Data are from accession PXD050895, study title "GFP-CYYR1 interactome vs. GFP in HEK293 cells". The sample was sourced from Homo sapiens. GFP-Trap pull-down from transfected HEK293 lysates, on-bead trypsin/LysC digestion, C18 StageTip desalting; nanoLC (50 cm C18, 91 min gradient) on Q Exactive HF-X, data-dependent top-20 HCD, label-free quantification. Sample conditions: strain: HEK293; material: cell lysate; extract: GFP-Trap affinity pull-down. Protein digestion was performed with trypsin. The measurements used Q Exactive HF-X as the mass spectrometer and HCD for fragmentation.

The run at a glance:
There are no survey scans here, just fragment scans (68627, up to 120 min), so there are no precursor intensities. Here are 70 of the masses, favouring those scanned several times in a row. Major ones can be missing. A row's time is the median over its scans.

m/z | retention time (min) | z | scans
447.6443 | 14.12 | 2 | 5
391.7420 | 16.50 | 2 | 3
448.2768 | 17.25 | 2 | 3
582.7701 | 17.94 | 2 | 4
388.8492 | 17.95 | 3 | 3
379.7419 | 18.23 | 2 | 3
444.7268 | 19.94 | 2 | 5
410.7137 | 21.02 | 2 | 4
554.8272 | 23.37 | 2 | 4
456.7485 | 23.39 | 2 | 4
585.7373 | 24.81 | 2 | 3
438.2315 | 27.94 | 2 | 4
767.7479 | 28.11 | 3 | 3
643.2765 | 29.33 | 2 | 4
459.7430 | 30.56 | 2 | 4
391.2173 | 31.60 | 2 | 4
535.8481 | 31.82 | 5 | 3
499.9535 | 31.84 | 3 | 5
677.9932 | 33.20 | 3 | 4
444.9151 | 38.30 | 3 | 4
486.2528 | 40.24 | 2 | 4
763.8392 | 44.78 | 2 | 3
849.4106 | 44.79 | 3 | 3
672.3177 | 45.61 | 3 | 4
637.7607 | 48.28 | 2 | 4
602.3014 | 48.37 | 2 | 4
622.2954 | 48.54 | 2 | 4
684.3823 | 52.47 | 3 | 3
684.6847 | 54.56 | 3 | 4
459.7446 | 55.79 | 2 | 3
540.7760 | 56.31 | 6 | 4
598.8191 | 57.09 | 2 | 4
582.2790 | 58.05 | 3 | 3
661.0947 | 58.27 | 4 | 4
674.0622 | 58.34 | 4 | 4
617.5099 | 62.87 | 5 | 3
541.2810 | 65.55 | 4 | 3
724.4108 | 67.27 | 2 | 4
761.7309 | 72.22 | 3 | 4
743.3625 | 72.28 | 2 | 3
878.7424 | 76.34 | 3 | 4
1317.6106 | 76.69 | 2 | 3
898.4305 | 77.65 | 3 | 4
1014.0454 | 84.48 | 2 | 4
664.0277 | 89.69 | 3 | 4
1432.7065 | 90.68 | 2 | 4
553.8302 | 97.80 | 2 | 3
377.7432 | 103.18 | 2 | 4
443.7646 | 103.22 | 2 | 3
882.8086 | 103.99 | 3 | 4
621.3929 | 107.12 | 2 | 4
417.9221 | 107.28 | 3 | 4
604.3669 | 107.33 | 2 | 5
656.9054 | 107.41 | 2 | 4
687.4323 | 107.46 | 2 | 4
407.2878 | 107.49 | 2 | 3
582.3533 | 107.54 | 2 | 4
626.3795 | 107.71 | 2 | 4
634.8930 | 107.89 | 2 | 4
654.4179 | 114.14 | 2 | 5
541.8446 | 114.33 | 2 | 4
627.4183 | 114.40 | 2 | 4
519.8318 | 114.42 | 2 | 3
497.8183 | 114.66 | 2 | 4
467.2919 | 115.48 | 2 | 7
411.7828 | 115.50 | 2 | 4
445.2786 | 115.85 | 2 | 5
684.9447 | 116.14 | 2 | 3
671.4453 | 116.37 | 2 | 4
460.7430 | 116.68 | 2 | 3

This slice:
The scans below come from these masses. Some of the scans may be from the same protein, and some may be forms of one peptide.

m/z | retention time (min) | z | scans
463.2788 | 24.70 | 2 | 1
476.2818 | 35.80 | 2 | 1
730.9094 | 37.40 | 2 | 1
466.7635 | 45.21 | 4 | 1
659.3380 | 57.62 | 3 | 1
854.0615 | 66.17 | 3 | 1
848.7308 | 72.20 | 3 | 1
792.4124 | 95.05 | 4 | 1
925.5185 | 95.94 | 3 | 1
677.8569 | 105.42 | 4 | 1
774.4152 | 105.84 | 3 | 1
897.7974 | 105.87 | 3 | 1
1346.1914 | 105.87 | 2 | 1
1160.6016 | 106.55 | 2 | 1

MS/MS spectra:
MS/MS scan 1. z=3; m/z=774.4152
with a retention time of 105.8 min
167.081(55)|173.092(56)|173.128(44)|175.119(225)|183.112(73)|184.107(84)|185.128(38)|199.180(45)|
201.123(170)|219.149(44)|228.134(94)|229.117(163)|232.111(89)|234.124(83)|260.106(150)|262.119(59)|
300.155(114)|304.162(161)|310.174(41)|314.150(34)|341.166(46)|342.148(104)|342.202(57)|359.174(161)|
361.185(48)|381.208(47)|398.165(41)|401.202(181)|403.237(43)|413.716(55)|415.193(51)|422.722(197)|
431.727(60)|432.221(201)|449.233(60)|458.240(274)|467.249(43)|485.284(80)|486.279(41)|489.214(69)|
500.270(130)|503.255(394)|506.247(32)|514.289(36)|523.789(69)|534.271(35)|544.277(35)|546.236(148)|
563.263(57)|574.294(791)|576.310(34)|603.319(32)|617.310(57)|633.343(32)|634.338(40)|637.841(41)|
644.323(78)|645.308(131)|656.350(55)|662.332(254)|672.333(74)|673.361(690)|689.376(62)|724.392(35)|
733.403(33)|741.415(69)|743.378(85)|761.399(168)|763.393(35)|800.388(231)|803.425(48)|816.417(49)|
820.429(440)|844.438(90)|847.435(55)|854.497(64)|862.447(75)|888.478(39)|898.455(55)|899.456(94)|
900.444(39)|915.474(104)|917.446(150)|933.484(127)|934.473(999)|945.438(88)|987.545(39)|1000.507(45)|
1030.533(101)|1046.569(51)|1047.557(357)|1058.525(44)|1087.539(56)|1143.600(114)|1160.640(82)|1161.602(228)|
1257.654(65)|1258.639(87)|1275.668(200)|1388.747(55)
Labelled peaks: 173.092 = internal-TA, 173.128 = internal-VT-CO, 175.119 = y1, 183.112 = internal-VT-H2O, 185.128 = internal-AI, 201.123 = internal-VT, 228.134 = internal-LN, 232.111 = a2, 234.124 = internal-NF-CO, 260.106 = b2, 262.119 = internal-NF, 300.155 = internal-AID, 304.162 = y2, 341.166 = b3-H2O, 342.148 = b3-NH3, 342.202 = internal-IDL, 359.174 = b3, 361.185 = internal-NFV, 401.202 = internal-TAID, 415.193 = y3-NH3, 432.221 = y3, 489.214 = b4-NH3, 503.255 = y4, 506.247 = b4, 546.236 = b5-NH3, 563.263 = b5, 574.294 = y5, 634.338 = a6, 644.323 = b6-H2O, 645.308 = b6-NH3, 662.332 = b6, 673.361 = y6, 733.403 = a7, 761.399 = b7, 820.429 = y7, 844.438 = b8-H2O, 862.447 = b8, 915.474 = b9-H2O, 917.446 = y8-NH3, 933.484 = b9, 934.473 = y8, 1030.533 = y9-NH3, 1046.569 = b10, 1047.557 = y9, 1160.640 = y10, 1161.602 = b11, 1257.654 = b12-NH3, 1258.639 = y11-NH3, 1275.668 = y11, 1388.747 = y12
Assignment: QMVFGVVTAIDLLNFVAAQER
Match probability: 0.99
Likely interfering peptide: IDNSVLVLIVGLSTVGAGAYAYK/3 at m/z 775.10, with 229.117 = b2, 310.174 = y2, 544.277 = y4, 672.333 = y6, 741.415 = b7, 800.388 = y8, 854.497 = b8, 899.456 = y9, 1000.507 = y10, 1087.539 = y11

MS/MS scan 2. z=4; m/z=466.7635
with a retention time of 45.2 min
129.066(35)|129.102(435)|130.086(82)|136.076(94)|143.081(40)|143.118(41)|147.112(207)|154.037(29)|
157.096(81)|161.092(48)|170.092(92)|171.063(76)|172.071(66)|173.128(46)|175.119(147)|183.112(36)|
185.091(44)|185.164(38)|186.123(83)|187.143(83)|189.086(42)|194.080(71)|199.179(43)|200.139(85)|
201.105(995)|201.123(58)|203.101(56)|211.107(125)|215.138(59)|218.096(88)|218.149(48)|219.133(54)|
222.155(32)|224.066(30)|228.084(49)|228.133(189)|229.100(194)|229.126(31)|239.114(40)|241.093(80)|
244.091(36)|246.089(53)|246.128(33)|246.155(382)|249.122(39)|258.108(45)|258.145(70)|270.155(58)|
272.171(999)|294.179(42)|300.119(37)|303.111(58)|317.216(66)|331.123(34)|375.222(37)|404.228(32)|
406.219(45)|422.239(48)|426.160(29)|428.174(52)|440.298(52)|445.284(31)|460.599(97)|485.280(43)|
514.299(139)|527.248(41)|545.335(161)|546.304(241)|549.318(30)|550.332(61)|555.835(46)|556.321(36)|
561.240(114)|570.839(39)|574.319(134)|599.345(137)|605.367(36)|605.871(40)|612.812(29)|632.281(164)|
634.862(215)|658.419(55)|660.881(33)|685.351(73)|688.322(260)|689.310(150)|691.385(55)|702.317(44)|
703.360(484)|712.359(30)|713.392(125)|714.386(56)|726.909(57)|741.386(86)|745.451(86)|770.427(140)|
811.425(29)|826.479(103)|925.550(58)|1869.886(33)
Labelled peaks: 129.102 = y1-H2O, 130.086 = y1-NH3, 136.076 = imm(Y), 147.112 = y1, 200.139 = a2, 211.107 = b2-NH3, 228.133 = b2, 294.179 = y2, 404.228 = y3-H2O, 422.239 = y3, 527.248 = b5, 546.304 = y14^3+, 550.332 = y4, 555.835 = y9^2+, 605.367 = y10^2+, 605.871 = y10^2+ isotope, 660.881 = y11-NH3^2+, 713.392 = y5, 726.909 = y12^2+, 770.427 = y13^2+, 826.479 = y6, 925.550 = y7
Assignment: VQPSDQVGKVIYKQFK
Match probability: 0.99

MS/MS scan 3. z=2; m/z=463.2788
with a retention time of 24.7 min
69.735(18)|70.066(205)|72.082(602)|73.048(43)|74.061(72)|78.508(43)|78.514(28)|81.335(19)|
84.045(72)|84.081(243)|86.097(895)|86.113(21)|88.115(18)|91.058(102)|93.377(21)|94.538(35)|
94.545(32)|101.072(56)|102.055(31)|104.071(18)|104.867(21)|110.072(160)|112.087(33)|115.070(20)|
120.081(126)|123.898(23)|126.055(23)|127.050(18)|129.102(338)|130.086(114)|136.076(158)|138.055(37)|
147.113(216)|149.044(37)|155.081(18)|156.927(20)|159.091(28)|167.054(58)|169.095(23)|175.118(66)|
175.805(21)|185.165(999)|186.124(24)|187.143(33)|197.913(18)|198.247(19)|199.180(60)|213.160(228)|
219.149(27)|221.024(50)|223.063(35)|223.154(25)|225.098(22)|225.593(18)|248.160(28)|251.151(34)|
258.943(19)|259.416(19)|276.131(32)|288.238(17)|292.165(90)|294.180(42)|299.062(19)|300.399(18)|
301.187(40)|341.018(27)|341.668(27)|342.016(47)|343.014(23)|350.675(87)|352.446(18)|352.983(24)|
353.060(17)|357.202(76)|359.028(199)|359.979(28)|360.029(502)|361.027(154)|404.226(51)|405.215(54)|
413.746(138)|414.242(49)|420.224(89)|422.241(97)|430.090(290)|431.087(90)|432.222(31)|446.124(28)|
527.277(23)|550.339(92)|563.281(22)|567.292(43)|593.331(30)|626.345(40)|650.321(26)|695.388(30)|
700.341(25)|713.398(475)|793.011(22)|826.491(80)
Against scan 2, this peptide measures about 938.48 Da lighter. The peaks in common include that scan's y1, y2, y3, y4, y5 and y6.
Labelled peaks: 72.082 = imm(V), 84.045 = imm(Q-NH3), 84.081 = imm(K-NH3), 86.097 = imm(L/I), 101.072 = imm(Q), 120.081 = imm(F), 129.102 = y1-H2O, 130.086 = y1-NH3, 136.076 = imm(Y), 147.113 = y1, 185.165 = a2, 213.160 = b2, 292.165 = internal-YK, 294.180 = y2, 357.202 = y5^2+, 404.226 = y3-H2O, 405.215 = y3-NH3, 413.746 = y6^2+, 420.224 = internal-YKQ, 422.241 = y3, 550.339 = y4, 567.292 = internal-YKQF, 713.398 = y5, 826.491 = y6
Assignment: VIYKQFK
Match probability: 0.99

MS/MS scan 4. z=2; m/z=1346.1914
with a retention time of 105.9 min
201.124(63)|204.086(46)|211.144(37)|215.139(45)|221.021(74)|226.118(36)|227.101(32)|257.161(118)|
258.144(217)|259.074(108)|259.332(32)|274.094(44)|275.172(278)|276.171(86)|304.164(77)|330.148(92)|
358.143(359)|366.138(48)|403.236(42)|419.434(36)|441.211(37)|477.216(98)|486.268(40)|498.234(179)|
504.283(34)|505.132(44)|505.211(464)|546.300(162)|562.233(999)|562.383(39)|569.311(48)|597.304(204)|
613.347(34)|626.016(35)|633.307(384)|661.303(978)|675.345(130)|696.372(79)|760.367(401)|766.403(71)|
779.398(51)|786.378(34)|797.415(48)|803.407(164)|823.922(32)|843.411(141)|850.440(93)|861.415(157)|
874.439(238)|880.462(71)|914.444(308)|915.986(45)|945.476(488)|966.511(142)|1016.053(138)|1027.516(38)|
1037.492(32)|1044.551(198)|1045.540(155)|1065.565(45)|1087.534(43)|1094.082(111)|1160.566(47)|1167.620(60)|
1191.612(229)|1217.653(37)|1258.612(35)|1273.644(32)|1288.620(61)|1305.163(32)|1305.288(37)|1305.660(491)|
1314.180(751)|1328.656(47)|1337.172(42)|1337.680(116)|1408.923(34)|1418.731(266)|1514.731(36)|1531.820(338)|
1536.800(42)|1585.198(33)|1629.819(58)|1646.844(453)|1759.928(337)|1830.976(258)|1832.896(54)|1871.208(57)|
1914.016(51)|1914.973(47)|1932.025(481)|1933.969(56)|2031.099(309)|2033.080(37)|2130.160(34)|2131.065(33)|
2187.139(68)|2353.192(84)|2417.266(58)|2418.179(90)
Labelled peaks: 201.124 = internal-VT, 257.161 = y2-H2O, 258.144 = y2-NH3, 259.074 = b2, 275.172 = y2, 304.164 = internal-VFG, 330.148 = a3, 358.143 = b3, 403.236 = internal-VFGV, 441.211 = b4-CH4SO, 477.216 = a4, 498.234 = b5-CH4SO, 505.211 = b4, 546.300 = y4, 562.233 = b5, 597.304 = b6-CH4SO, 633.307 = a6, 661.303 = b6, 675.345 = y5, 696.372 = b7-CH4SO, 760.367 = b7, 766.403 = y13^2+, 786.378 = y6-NH3, 797.415 = b8-CH4SO, 803.407 = y6, 823.922 = y14^2+, 843.411 = b8-H2O, 861.415 = b8, 874.439 = y7, 880.462 = y15^2+, 914.444 = b9-H2O, 915.986 = y16^2+, 945.476 = y8, 966.511 = y17^2+, 1016.053 = y18^2+, 1027.516 = b10-H2O, 1044.551 = y9, 1045.540 = b10, 1065.565 = y19^2+, 1094.082 = y20^2+, 1160.566 = b11, 1167.620 = y21^2+, 1191.612 = y10, 1273.644 = b12, 1288.620 = y11-NH3, 1305.660 = y11, 1337.172 = precursor-H2O^2+, 1337.680 = precursor-NH3^2+, 1418.731 = y12, 1531.820 = y13, 1629.819 = b15-H2O, 1646.844 = y14, 1759.928 = y15, 1830.976 = y16, 1914.016 = y17-H2O, 1914.973 = y17-NH3, 1932.025 = y17, 2031.099 = y18, 2130.160 = y19, 2187.139 = y20
Assignment: (pyro)-QM(ox)VFGVVTAIDLLNFVAAQERDQK
Match probability: 0.99

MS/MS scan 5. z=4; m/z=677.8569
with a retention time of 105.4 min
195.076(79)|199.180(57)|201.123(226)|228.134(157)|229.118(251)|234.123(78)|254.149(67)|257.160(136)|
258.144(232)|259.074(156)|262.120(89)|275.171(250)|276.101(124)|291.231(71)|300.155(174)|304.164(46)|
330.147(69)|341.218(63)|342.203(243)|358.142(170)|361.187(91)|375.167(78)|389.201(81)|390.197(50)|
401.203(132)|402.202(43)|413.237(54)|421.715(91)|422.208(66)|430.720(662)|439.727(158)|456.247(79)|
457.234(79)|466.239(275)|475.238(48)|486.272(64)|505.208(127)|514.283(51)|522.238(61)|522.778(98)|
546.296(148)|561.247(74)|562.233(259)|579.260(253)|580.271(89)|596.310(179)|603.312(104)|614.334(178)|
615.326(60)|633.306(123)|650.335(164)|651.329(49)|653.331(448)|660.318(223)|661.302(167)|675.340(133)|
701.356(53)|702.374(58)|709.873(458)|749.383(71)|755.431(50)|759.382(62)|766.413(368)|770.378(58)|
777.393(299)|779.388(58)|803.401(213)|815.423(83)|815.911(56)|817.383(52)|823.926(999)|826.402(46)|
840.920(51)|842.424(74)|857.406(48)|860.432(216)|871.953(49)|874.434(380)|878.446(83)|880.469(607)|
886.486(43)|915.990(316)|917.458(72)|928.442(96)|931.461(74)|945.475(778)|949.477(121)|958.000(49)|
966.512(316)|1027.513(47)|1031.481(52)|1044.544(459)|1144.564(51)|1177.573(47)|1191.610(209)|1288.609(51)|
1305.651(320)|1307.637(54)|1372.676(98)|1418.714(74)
Against scan 4, the neutral mass is about 17.03 Da heavier. The peaks in common include scan 4's y9, y10, y11, y13^2+, y14^2+, y15^2+, y16^2+ and y17^2+. Shifted by that mass: scan 4's b2 to 276.101, b3 to 375.167, b4 to 522.238, b5 to 579.260, b7 to 777.393.
Labelled peaks: 201.123 = internal-VT, 228.134 = internal-LN, 229.118 = internal-ID, 234.123 = internal-NF-CO, 257.160 = y2-H2O, 258.144 = y2-NH3, 259.074 = b2-NH3, 262.120 = internal-NF, 275.171 = y2, 276.101 = b2, 300.155 = internal-AID, 304.164 = internal-VFG, 341.218 = internal-LLN, 342.203 = internal-IDL, 358.142 = b3-NH3, 361.187 = internal-NFV, 375.167 = b3, 390.197 = y3, 401.203 = internal-TAID, 402.202 = y6^2+, 413.237 = internal-AIDL, 456.247 = internal-DLLN, 505.208 = b4-NH3, 522.238 = b4, 522.778 = y9^2+, 546.296 = y4, 561.247 = b5-H2O, 562.233 = b5-NH3, 579.260 = b5, 596.310 = y10^2+, 653.331 = y11^2+, 660.318 = b6-H2O, 661.302 = b6-NH3, 675.340 = y5, 701.356 = y12-NH3^2+, 709.873 = y12^2+, 759.382 = b7-H2O, 766.413 = y13^2+, 777.393 = b7, 803.401 = y6, 815.423 = y14-NH3^2+, 823.926 = y14^2+, 857.406 = y7-NH3, 860.432 = b8-H2O, 871.953 = y15-NH3^2+, 874.434 = y7, 878.446 = b8, 880.469 = y15^2+, 915.990 = y16^2+, 928.442 = y8-NH3, 931.461 = b9-H2O, 945.475 = y8, 949.477 = b9, 958.000 = y17-NH3^2+, 966.512 = y17^2+, 1027.513 = y9-NH3, 1044.544 = y9, 1191.610 = y10, 1288.609 = y11-NH3, 1305.651 = y11
Assignment: QM(ox)VFGVVTAIDLLNFVAAQERDQK
Match probability: 0.99

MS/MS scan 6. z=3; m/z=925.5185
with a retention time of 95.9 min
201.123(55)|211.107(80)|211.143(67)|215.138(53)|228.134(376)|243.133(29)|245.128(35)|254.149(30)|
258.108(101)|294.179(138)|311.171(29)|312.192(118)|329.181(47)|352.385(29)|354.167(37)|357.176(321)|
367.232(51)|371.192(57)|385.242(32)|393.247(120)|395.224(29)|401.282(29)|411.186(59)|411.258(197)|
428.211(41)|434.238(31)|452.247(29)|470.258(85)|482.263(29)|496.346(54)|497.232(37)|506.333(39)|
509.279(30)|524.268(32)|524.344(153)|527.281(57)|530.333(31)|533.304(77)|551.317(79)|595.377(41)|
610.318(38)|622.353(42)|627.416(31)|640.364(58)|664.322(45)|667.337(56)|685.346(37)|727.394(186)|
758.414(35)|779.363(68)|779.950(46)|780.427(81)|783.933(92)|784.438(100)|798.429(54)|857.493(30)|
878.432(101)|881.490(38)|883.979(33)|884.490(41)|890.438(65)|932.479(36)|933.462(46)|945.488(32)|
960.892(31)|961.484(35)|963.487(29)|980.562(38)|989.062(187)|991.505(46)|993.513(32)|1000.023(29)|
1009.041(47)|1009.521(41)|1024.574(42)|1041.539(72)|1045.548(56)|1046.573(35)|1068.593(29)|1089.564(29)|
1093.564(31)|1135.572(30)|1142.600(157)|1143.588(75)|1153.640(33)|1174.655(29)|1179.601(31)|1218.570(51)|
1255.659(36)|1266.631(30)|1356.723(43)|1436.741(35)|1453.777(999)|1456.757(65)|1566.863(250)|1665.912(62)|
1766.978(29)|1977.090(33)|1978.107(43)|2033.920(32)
Labelled peaks: 201.123 = internal-LS, 211.107 = b2-NH3, 211.143 = internal-PL, 215.138 = internal-LT, 228.134 = b2, 243.133 = internal-EL, 258.108 = internal-QE, 294.179 = internal-PLT-H2O, 312.192 = internal-PLT, 329.181 = a3, 357.176 = b3, 371.192 = internal-QEL, 401.282 = y3, 411.258 = internal-PLTV, 428.211 = internal-QELG, 452.247 = b4-H2O, 470.258 = b4, 509.279 = b5-H2O, 524.344 = internal-PLTVL, 527.281 = b5, 530.333 = y4, 622.353 = b6-H2O, 640.364 = b6, 727.394 = b7, 780.427 = b8-H2O, 783.933 = y14^2+, 784.438 = y14^2+ isotope, 798.429 = b8, 883.979 = y16^2+, 980.562 = y18-NH3^2+, 989.062 = y18^2+, 1024.574 = y19^2+, 1041.539 = y9, 1142.600 = y10, 1255.659 = y11, 1356.723 = y12, 1436.741 = y13-NH3, 1453.777 = y13, 1566.863 = y14, 1665.912 = y15, 1766.978 = y16, 1977.090 = y18, 1978.107 = y18 isotope
Assignment: VQELGLSAPLTVLPTITCGHTIEILR
Match probability: 0.99

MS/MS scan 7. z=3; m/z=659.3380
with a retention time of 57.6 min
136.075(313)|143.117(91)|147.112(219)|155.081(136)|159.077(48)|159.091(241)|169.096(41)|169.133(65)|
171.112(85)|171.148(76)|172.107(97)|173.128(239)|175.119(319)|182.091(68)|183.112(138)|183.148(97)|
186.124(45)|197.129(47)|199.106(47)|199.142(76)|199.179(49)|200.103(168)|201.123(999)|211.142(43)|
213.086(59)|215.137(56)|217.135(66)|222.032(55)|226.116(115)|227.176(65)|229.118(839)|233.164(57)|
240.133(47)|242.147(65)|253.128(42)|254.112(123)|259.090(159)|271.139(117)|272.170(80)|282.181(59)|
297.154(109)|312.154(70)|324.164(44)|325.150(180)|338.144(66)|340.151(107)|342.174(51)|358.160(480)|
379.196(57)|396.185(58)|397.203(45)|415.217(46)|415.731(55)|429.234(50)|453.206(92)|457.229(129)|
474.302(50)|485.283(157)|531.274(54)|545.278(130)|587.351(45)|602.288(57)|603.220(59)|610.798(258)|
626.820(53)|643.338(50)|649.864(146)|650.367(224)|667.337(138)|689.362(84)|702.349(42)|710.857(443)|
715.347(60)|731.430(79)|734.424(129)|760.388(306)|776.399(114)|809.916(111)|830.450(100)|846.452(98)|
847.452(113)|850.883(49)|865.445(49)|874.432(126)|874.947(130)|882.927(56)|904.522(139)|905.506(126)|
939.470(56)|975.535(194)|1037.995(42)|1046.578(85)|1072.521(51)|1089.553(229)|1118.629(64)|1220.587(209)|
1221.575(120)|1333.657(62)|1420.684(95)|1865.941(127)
Labelled peaks: 171.148 = internal-VV-CO, 175.119 = y1, 199.142 = internal-VV, 201.123 = a2, 229.118 = b2, 259.090 = internal-EE, 340.151 = b3-H2O, 358.160 = b3, 415.217 = y7-NH3^2+, 429.234 = a4, 457.229 = b4, 474.302 = y4, 545.278 = y9^2+, 602.288 = y10-NH3^2+, 610.798 = y10^2+, 643.338 = b6, 667.337 = y11^2+, 702.349 = y12-NH3^2+, 710.857 = y12^2+, 731.430 = y6, 760.388 = y13^2+, 809.916 = y14^2+, 846.452 = y7, 865.445 = y15-H2O^2+, 874.432 = y15^2+, 1072.521 = y9-NH3, 1089.553 = y9, 1220.587 = y10, 1333.657 = y11, 1420.684 = y12
Assignment: VEEVVSLMNEDEKTVVR
Match probability: 0.99

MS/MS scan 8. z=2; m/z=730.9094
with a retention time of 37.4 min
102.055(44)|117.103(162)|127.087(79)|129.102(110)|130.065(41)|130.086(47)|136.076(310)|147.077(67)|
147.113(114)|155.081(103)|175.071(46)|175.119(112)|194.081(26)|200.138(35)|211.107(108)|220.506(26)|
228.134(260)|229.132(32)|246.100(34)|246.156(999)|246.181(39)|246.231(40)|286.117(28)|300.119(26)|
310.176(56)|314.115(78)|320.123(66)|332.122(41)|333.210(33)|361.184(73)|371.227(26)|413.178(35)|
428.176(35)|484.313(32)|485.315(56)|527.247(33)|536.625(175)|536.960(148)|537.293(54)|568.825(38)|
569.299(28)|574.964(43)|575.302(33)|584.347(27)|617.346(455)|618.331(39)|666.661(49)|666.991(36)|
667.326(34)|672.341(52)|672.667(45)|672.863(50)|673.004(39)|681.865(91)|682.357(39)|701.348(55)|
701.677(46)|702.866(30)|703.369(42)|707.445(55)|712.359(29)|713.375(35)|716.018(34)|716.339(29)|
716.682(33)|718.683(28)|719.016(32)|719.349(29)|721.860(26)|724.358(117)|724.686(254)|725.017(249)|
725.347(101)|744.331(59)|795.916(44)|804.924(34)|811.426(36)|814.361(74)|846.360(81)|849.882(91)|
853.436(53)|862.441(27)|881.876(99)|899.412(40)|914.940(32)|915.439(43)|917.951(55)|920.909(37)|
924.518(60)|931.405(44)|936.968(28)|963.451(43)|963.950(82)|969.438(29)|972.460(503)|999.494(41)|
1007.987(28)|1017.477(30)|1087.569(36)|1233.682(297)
Compared with scan 2, this peptide measures about 403.22 Da lighter. Shared peaks include that scan's b2, b5 and y1. Moved by the same mass: that scan's y5 to 310.176 (y2 here).
Labelled peaks: 129.102 = y1-H2O, 130.086 = y1-NH3, 136.076 = imm(Y), 147.113 = y1, 200.138 = a2, 211.107 = b2-NH3, 228.134 = b2, 300.119 = internal-PSD, 310.176 = y2, 428.176 = internal-QPSD, 527.247 = b5, 617.346 = y11^2+, 672.863 = y12-NH3^2+, 707.445 = y6, 1233.682 = y11
Assignment: VQPSDQVGKVIYK
Match probability: 0.99

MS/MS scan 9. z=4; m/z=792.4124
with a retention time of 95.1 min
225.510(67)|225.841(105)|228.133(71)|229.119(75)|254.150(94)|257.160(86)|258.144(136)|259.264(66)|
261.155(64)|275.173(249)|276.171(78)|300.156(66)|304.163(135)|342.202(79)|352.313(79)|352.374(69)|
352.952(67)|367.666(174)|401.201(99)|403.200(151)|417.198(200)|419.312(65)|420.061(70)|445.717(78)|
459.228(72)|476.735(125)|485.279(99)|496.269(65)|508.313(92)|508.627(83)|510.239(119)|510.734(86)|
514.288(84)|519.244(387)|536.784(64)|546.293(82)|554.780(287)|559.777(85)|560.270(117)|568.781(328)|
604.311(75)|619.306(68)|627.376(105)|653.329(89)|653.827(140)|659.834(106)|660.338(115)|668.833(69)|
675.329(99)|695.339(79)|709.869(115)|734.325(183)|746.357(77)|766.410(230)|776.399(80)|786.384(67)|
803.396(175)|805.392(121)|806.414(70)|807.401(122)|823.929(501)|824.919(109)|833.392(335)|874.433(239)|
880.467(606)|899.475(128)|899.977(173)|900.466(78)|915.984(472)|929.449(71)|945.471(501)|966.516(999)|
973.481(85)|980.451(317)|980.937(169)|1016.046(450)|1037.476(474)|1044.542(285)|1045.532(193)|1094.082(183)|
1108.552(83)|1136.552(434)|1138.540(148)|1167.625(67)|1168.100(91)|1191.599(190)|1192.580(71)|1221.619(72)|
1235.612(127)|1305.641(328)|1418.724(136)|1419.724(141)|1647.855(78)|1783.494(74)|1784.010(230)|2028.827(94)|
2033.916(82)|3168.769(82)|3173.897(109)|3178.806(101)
Compared with scan 5, the neutral mass is about 458.22 Da heavier. The peaks in common include that scan's y11, y11^2+, y12^2+, y13^2+, y14^2+, y15^2+, y16^2+ and y17^2+. Shifted by that mass: that scan's b2 to 734.325 (b6 here), b3 to 833.392 (b7 here), b4 to 980.451 (b8 here), b5 to 1037.476 (b9 here), b7 to 1235.612 (b11 here).
Labelled peaks: 228.133 = internal-LN, 229.119 = internal-ID, 257.160 = y2-H2O, 258.144 = y2-NH3, 275.173 = y2, 300.156 = internal-AID, 304.163 = internal-VFG, 342.202 = internal-IDL, 367.666 = b6^2+, 401.201 = internal-TAID, 417.198 = b7^2+, 459.228 = b4, 510.239 = b9-H2O^2+, 510.734 = b9-NH3^2+, 519.244 = b9^2+, 546.293 = y4, 559.777 = b10-H2O^2+, 560.270 = b10-NH3^2+, 568.781 = b10^2+, 653.329 = y11^2+, 653.827 = y11^2+ isotope, 659.834 = b12-H2O^2+, 660.338 = b12-H2O^2+ isotope, 668.833 = b12^2+, 675.329 = y5, 695.339 = b13-H2O^2+, 709.869 = y12^2+, 734.325 = b6, 766.410 = y13^2+, 786.384 = y6-NH3, 803.396 = y6, 805.392 = a7, 823.929 = y14^2+, 833.392 = b7, 874.433 = y7, 880.467 = y15^2+, 915.984 = y16^2+, 945.471 = y8, 966.516 = y17^2+, 973.481 = b9-CH4SO, 980.451 = b8, 1016.046 = y18^2+, 1037.476 = b9, 1044.542 = y9, 1094.082 = y20^2+, 1108.552 = a10, 1136.552 = b10, 1167.625 = y21^2+, 1191.599 = y10, 1235.612 = b11, 1305.641 = y11, 1418.724 = y12, 1419.724 = y12 isotope
Assignment: SSQRQM(ox)VFGVVTAIDLLNFVAAQERDQK
Match probability: 0.99

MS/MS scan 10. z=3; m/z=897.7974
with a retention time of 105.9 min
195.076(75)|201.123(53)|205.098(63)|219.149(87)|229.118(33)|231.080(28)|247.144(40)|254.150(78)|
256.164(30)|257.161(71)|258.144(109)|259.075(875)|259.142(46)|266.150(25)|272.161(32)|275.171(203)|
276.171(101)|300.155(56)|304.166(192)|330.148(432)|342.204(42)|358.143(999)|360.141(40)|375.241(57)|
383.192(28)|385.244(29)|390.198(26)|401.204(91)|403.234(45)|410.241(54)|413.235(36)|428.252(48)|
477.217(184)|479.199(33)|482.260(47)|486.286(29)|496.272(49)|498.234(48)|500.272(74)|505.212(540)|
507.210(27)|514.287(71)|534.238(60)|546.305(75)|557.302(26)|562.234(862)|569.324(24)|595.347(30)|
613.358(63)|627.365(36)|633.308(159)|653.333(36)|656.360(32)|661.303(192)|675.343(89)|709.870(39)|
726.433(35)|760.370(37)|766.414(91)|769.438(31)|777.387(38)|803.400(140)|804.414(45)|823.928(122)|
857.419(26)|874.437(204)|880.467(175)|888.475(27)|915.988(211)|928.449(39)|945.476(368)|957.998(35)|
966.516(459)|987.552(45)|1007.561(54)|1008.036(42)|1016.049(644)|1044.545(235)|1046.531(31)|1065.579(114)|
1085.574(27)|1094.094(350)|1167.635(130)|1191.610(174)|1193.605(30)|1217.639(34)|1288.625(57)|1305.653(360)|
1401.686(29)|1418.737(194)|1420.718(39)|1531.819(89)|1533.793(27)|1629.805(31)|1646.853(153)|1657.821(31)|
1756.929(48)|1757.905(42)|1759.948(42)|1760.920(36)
The same neutral mass as scan 4, in a different charge state and at about the same time. Shared peaks include that scan's y15, y15^2+, y16^2+, y17^2+, y18^2+, y19^2+, y20^2+ and y21^2+.
Labelled peaks: 195.076 = b2-CH4SO, 201.123 = internal-VT, 205.098 = internal-FG, 219.149 = internal-VF-CO, 229.118 = internal-ID, 231.080 = a2, 247.144 = internal-VF, 254.150 = internal-VTA-H2O, 256.164 = internal-GVV, 257.161 = y2-H2O, 258.144 = y2-NH3, 259.075 = b2, 272.161 = internal-VTA, 275.171 = y2, 300.155 = internal-AID, 304.166 = internal-VFG, 330.148 = a3, 342.204 = internal-IDL, 358.143 = b3, 385.244 = internal-VTAI, 390.198 = y3, 401.204 = internal-TAID, 403.234 = internal-VFGV, 477.217 = a4, 498.234 = b5-CH4SO, 505.212 = b4, 534.238 = a5, 546.305 = y4, 562.234 = b5, 633.308 = a6, 653.333 = y11^2+, 661.303 = b6, 675.343 = y5, 709.870 = y12^2+, 760.370 = b7, 766.414 = y13^2+, 803.400 = y6, 823.928 = y14^2+, 857.419 = y7-NH3, 874.437 = y7, 880.467 = y15^2+, 915.988 = y16^2+, 928.449 = y8-NH3, 945.476 = y8, 957.998 = y17-NH3^2+, 966.516 = y17^2+, 1016.049 = y18^2+, 1044.545 = y9, 1065.579 = y19^2+, 1085.574 = y20-NH3^2+, 1094.094 = y20^2+, 1167.635 = y21^2+, 1191.610 = y10, 1288.625 = y11-NH3, 1305.653 = y11, 1418.737 = y12, 1531.819 = y13, 1646.853 = y14, 1759.948 = y15
Assignment: (pyro)-QM(ox)VFGVVTAIDLLNFVAAQERDQK
Match probability: 0.99

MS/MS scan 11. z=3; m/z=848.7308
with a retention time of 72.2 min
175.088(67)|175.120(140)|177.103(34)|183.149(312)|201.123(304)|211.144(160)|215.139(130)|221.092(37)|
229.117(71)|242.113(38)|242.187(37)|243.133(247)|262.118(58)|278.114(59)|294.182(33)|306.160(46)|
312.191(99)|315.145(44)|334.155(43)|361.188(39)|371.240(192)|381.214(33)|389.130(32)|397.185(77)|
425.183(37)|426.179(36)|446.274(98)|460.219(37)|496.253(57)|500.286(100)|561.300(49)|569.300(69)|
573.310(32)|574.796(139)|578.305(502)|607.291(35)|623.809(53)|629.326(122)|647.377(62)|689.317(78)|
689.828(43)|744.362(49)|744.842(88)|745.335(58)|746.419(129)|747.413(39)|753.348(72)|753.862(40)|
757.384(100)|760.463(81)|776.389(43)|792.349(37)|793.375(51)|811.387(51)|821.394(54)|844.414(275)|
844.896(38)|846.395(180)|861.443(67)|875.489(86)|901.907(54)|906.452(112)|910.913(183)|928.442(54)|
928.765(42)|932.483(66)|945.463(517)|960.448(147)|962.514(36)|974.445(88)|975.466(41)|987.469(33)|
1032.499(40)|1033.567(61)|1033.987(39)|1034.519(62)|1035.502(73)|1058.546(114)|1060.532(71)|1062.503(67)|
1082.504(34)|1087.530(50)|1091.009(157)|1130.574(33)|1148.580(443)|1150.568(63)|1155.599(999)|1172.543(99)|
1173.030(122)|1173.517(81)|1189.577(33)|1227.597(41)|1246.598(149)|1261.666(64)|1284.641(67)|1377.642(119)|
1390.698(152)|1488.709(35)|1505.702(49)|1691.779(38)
Labelled peaks: 175.120 = y1, 201.123 = b2, 262.118 = internal-GGF, 278.114 = internal-YGG, 361.188 = internal-GGFV, 425.183 = internal-YGGF, 446.274 = y4, 460.219 = b5-H2O, 561.300 = y5, 607.291 = b6-H2O, 623.809 = y12^2+, 689.317 = y13^2+, 744.362 = y14-H2O^2+, 744.842 = y14-NH3^2+, 746.419 = y7, 753.348 = y14^2+, 844.414 = y8-NH3, 846.395 = y15^2+, 861.443 = y8, 901.907 = y16-H2O^2+, 910.913 = y16^2+, 932.483 = y9, 960.448 = y17^2+, 1033.987 = y18^2+, 1060.532 = y10, 1062.503 = y19^2+, 1082.504 = y20-NH3^2+, 1091.009 = y20^2+, 1172.543 = y21^2+, 1189.577 = y11, 1246.598 = y12, 1377.642 = y13, 1505.702 = y14, 1691.779 = y15
Assignment: SLYGGFVEWQMGEQADGKDSIAR
Match probability: 0.99
Likely interfering peptide: LEIKYIDSADLEPITSQEEPVR/3 at m/z 849.10, with 243.133 = b2, 371.240 = y3, 500.286 = y4, 629.326 = y5, 647.377 = b5, 757.384 = y6, 760.463 = b6, 875.489 = b7, 945.463 = y8, 962.514 = b8, 1058.546 = y9, 1148.580 = b10, 1155.599 = y10, 1261.666 = b11, 1284.641 = y11

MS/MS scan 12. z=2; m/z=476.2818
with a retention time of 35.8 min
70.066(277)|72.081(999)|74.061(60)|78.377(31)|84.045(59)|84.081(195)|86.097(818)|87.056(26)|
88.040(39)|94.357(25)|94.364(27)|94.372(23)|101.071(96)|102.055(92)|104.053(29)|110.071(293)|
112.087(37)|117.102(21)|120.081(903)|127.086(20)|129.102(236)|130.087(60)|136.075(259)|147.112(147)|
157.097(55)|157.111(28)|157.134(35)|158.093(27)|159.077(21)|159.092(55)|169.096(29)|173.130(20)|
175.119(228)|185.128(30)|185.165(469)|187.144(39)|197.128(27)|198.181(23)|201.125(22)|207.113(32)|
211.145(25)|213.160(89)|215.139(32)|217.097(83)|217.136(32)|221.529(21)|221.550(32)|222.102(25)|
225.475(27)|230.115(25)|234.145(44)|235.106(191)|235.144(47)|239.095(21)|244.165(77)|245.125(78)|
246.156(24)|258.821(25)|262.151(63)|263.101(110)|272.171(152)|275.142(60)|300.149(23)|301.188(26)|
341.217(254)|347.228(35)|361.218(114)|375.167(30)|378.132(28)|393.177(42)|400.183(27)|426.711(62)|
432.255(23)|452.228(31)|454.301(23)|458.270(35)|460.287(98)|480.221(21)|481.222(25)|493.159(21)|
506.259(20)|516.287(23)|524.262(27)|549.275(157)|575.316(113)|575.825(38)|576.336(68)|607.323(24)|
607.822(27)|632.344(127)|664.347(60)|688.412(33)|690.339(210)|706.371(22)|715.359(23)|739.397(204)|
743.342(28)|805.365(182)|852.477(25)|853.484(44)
Labelled peaks: 72.081 = imm(V), 74.061 = imm(T), 84.045 = imm(Q-NH3), 84.081 = imm(K-NH3), 86.097 = imm(L/I), 101.071 = imm(Q), 129.102 = y1-H2O, 130.087 = y1-NH3, 136.075 = imm(Y), 147.112 = y1, 185.165 = a2, 213.160 = b2, 234.145 = y2, 347.228 = y3, 375.167 = internal-YTQ-H2O, 393.177 = internal-YTQ, 506.259 = internal-IYTQ, 576.336 = y5, 739.397 = y6, 852.477 = y7
Assignment: VIYTQLSK
Match probability: 0.65
Likely interfering peptide: FDDDVVSR/2 at m/z 476.72, with 175.119 = y1, 262.151 = y2, 263.101 = b2, 361.218 = y3, 378.132 = b3, 460.287 = y4, 493.159 = b4, 575.316 = y5, 690.339 = y6, 805.365 = y7

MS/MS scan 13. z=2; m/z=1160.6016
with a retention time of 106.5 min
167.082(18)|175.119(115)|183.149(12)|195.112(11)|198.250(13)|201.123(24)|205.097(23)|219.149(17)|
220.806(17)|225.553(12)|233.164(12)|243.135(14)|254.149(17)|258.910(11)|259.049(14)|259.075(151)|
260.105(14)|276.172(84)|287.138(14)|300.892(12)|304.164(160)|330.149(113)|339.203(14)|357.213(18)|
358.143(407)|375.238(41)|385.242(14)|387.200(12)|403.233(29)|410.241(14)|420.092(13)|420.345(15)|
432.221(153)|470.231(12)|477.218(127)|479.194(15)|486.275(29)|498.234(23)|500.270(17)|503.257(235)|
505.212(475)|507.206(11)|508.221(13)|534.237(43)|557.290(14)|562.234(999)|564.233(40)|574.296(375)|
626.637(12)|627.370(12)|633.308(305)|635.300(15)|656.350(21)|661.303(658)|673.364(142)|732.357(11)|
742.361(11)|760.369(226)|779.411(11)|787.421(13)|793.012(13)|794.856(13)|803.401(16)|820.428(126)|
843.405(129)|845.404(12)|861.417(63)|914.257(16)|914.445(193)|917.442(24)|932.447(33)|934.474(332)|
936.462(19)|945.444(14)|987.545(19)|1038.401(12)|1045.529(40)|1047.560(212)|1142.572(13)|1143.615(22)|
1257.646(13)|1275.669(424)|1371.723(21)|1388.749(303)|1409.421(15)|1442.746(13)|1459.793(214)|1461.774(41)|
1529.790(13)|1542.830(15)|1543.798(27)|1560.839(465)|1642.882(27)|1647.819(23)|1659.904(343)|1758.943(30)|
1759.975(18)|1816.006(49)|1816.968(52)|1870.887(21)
Compared with scan 4, this peptide measures about 371.18 Da lighter. Recurring here: scan 4's b2, b3, b4, b5, b6, b7, b8 and b10. Shifted by that mass: that scan's y4 to 175.119 (y1 here), y5 to 304.164 (y2 here), y6 to 432.221 (y3 here), y7 to 503.257 (y4 here), y8 to 574.296 (y5 here).
Labelled peaks: 175.119 = y1, 201.123 = internal-VT, 205.097 = internal-FG, 259.075 = b2, 287.138 = y2-NH3, 304.164 = y2, 330.149 = a3, 357.213 = internal-GVVT, 358.143 = b3, 385.242 = internal-VTAI, 403.233 = internal-VFGV, 432.221 = y3, 477.218 = a4, 498.234 = b5-CH4SO, 503.257 = y4, 505.212 = b4, 534.237 = a5, 562.234 = b5, 574.296 = y5, 633.308 = a6, 661.303 = b6, 673.364 = y6, 742.361 = b7-H2O, 760.369 = b7, 803.401 = y7-NH3, 820.428 = y7, 843.405 = b8-H2O, 861.417 = b8, 914.445 = b9-H2O, 917.442 = y8-NH3, 932.447 = b9, 934.474 = y8, 1045.529 = b10, 1047.560 = y9, 1143.615 = y10-NH3, 1257.646 = y11-H2O, 1275.669 = y11, 1371.723 = y12-NH3, 1388.749 = y12, 1459.793 = y13, 1542.830 = y14-H2O, 1543.798 = y14-NH3, 1560.839 = y14, 1642.882 = y15-NH3, 1659.904 = y15, 1816.006 = y17
Assignment: (pyro)-QM(ox)VFGVVTAIDLLNFVAAQER
Match probability: 0.99

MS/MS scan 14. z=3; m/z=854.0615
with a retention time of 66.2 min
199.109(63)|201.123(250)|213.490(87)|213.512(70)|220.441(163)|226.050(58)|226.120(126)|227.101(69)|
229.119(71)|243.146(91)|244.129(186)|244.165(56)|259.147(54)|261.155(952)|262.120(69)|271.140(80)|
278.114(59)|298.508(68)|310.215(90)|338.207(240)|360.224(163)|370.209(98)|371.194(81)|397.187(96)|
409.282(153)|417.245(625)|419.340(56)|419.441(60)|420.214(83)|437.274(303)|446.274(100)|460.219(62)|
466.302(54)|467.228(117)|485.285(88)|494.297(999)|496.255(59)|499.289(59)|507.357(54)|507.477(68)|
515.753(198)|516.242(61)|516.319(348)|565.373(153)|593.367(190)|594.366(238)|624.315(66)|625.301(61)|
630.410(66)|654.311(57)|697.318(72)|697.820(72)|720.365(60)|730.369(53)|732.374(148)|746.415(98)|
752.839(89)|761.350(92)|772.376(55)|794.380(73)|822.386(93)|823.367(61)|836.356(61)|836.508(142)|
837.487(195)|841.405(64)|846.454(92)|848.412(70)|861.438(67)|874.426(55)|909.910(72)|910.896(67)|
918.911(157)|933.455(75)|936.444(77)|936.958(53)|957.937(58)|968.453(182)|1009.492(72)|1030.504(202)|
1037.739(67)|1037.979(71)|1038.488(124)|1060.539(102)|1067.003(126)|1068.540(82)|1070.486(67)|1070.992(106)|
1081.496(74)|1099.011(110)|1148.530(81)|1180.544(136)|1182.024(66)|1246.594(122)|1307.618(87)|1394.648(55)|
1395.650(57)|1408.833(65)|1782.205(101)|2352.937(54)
Against scan 11, the neutral mass is about 15.99 Da heavier. The peaks in common include that scan's b2, y4, y7, y8, y10 and y12. Shifted by that mass, divided by the ion's charge: that scan's y13^2+ to 697.318, y14^2+ to 761.350, y16^2+ to 918.911, y17^2+ to 968.453, y19^2+ to 1070.486.
Labelled peaks: 201.123 = b2, 446.274 = y4, 460.219 = b5-H2O, 625.301 = b6, 697.318 = y13^2+, 697.820 = y13^2+ isotope, 746.415 = y7, 752.839 = y14-NH3^2+, 761.350 = y14^2+, 861.438 = y8, 909.910 = y16-H2O^2+, 918.911 = y16^2+, 936.444 = y17-CH4SO^2+, 968.453 = y17^2+, 1038.488 = y19-CH4SO^2+, 1060.539 = y10, 1067.003 = y20-CH4SO^2+, 1070.486 = y19^2+, 1070.992 = y19^2+ isotope, 1099.011 = y20^2+, 1148.530 = y21-CH4SO^2+, 1180.544 = y21^2+, 1246.594 = y12
Assignment: SLYGGFVEWQM(ox)GEQADGKDSIAR
Match probability: 0.99

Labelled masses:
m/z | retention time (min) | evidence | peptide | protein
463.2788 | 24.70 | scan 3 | VIYKQFK | CBS
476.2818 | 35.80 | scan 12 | VIYTQLSK (uncertain) | IKBKB, if the peptide is right
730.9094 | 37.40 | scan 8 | VQPSDQVGKVIYK | CBS
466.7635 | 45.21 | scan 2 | VQPSDQVGKVIYKQFK | CBS
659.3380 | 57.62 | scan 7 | VEEVVSLMNEDEKTVVR | IKBKB
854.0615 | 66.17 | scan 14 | SLYGGFVEWQM(ox)GEQADGKDSIAR | MVD
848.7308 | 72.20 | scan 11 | SLYGGFVEWQMGEQADGKDSIAR | MVD
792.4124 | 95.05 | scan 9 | SSQRQM(ox)VFGVVTAIDLLNFVAAQERDQK | CBS
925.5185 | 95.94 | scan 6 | VQELGLSAPLTVLPTITCGHTIEILR | CBS
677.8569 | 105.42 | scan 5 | QM(ox)VFGVVTAIDLLNFVAAQERDQK | CBS
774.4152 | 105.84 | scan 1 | QMVFGVVTAIDLLNFVAAQER | CBS
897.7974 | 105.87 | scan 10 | (pyro)-QM(ox)VFGVVTAIDLLNFVAAQERDQK | CBS
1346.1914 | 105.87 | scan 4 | (pyro)-QM(ox)VFGVVTAIDLLNFVAAQERDQK | CBS
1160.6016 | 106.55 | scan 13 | (pyro)-QM(ox)VFGVVTAIDLLNFVAAQER | CBS

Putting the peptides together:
- Scans 1, 2, 3, 4, 5, 6, 8, 9, 10 and 13: 7 peptides of Cystathionine beta-synthase (CBS, P35520). These scans cover residues 414-439, 473-488 and 524-551 of its 551 residues.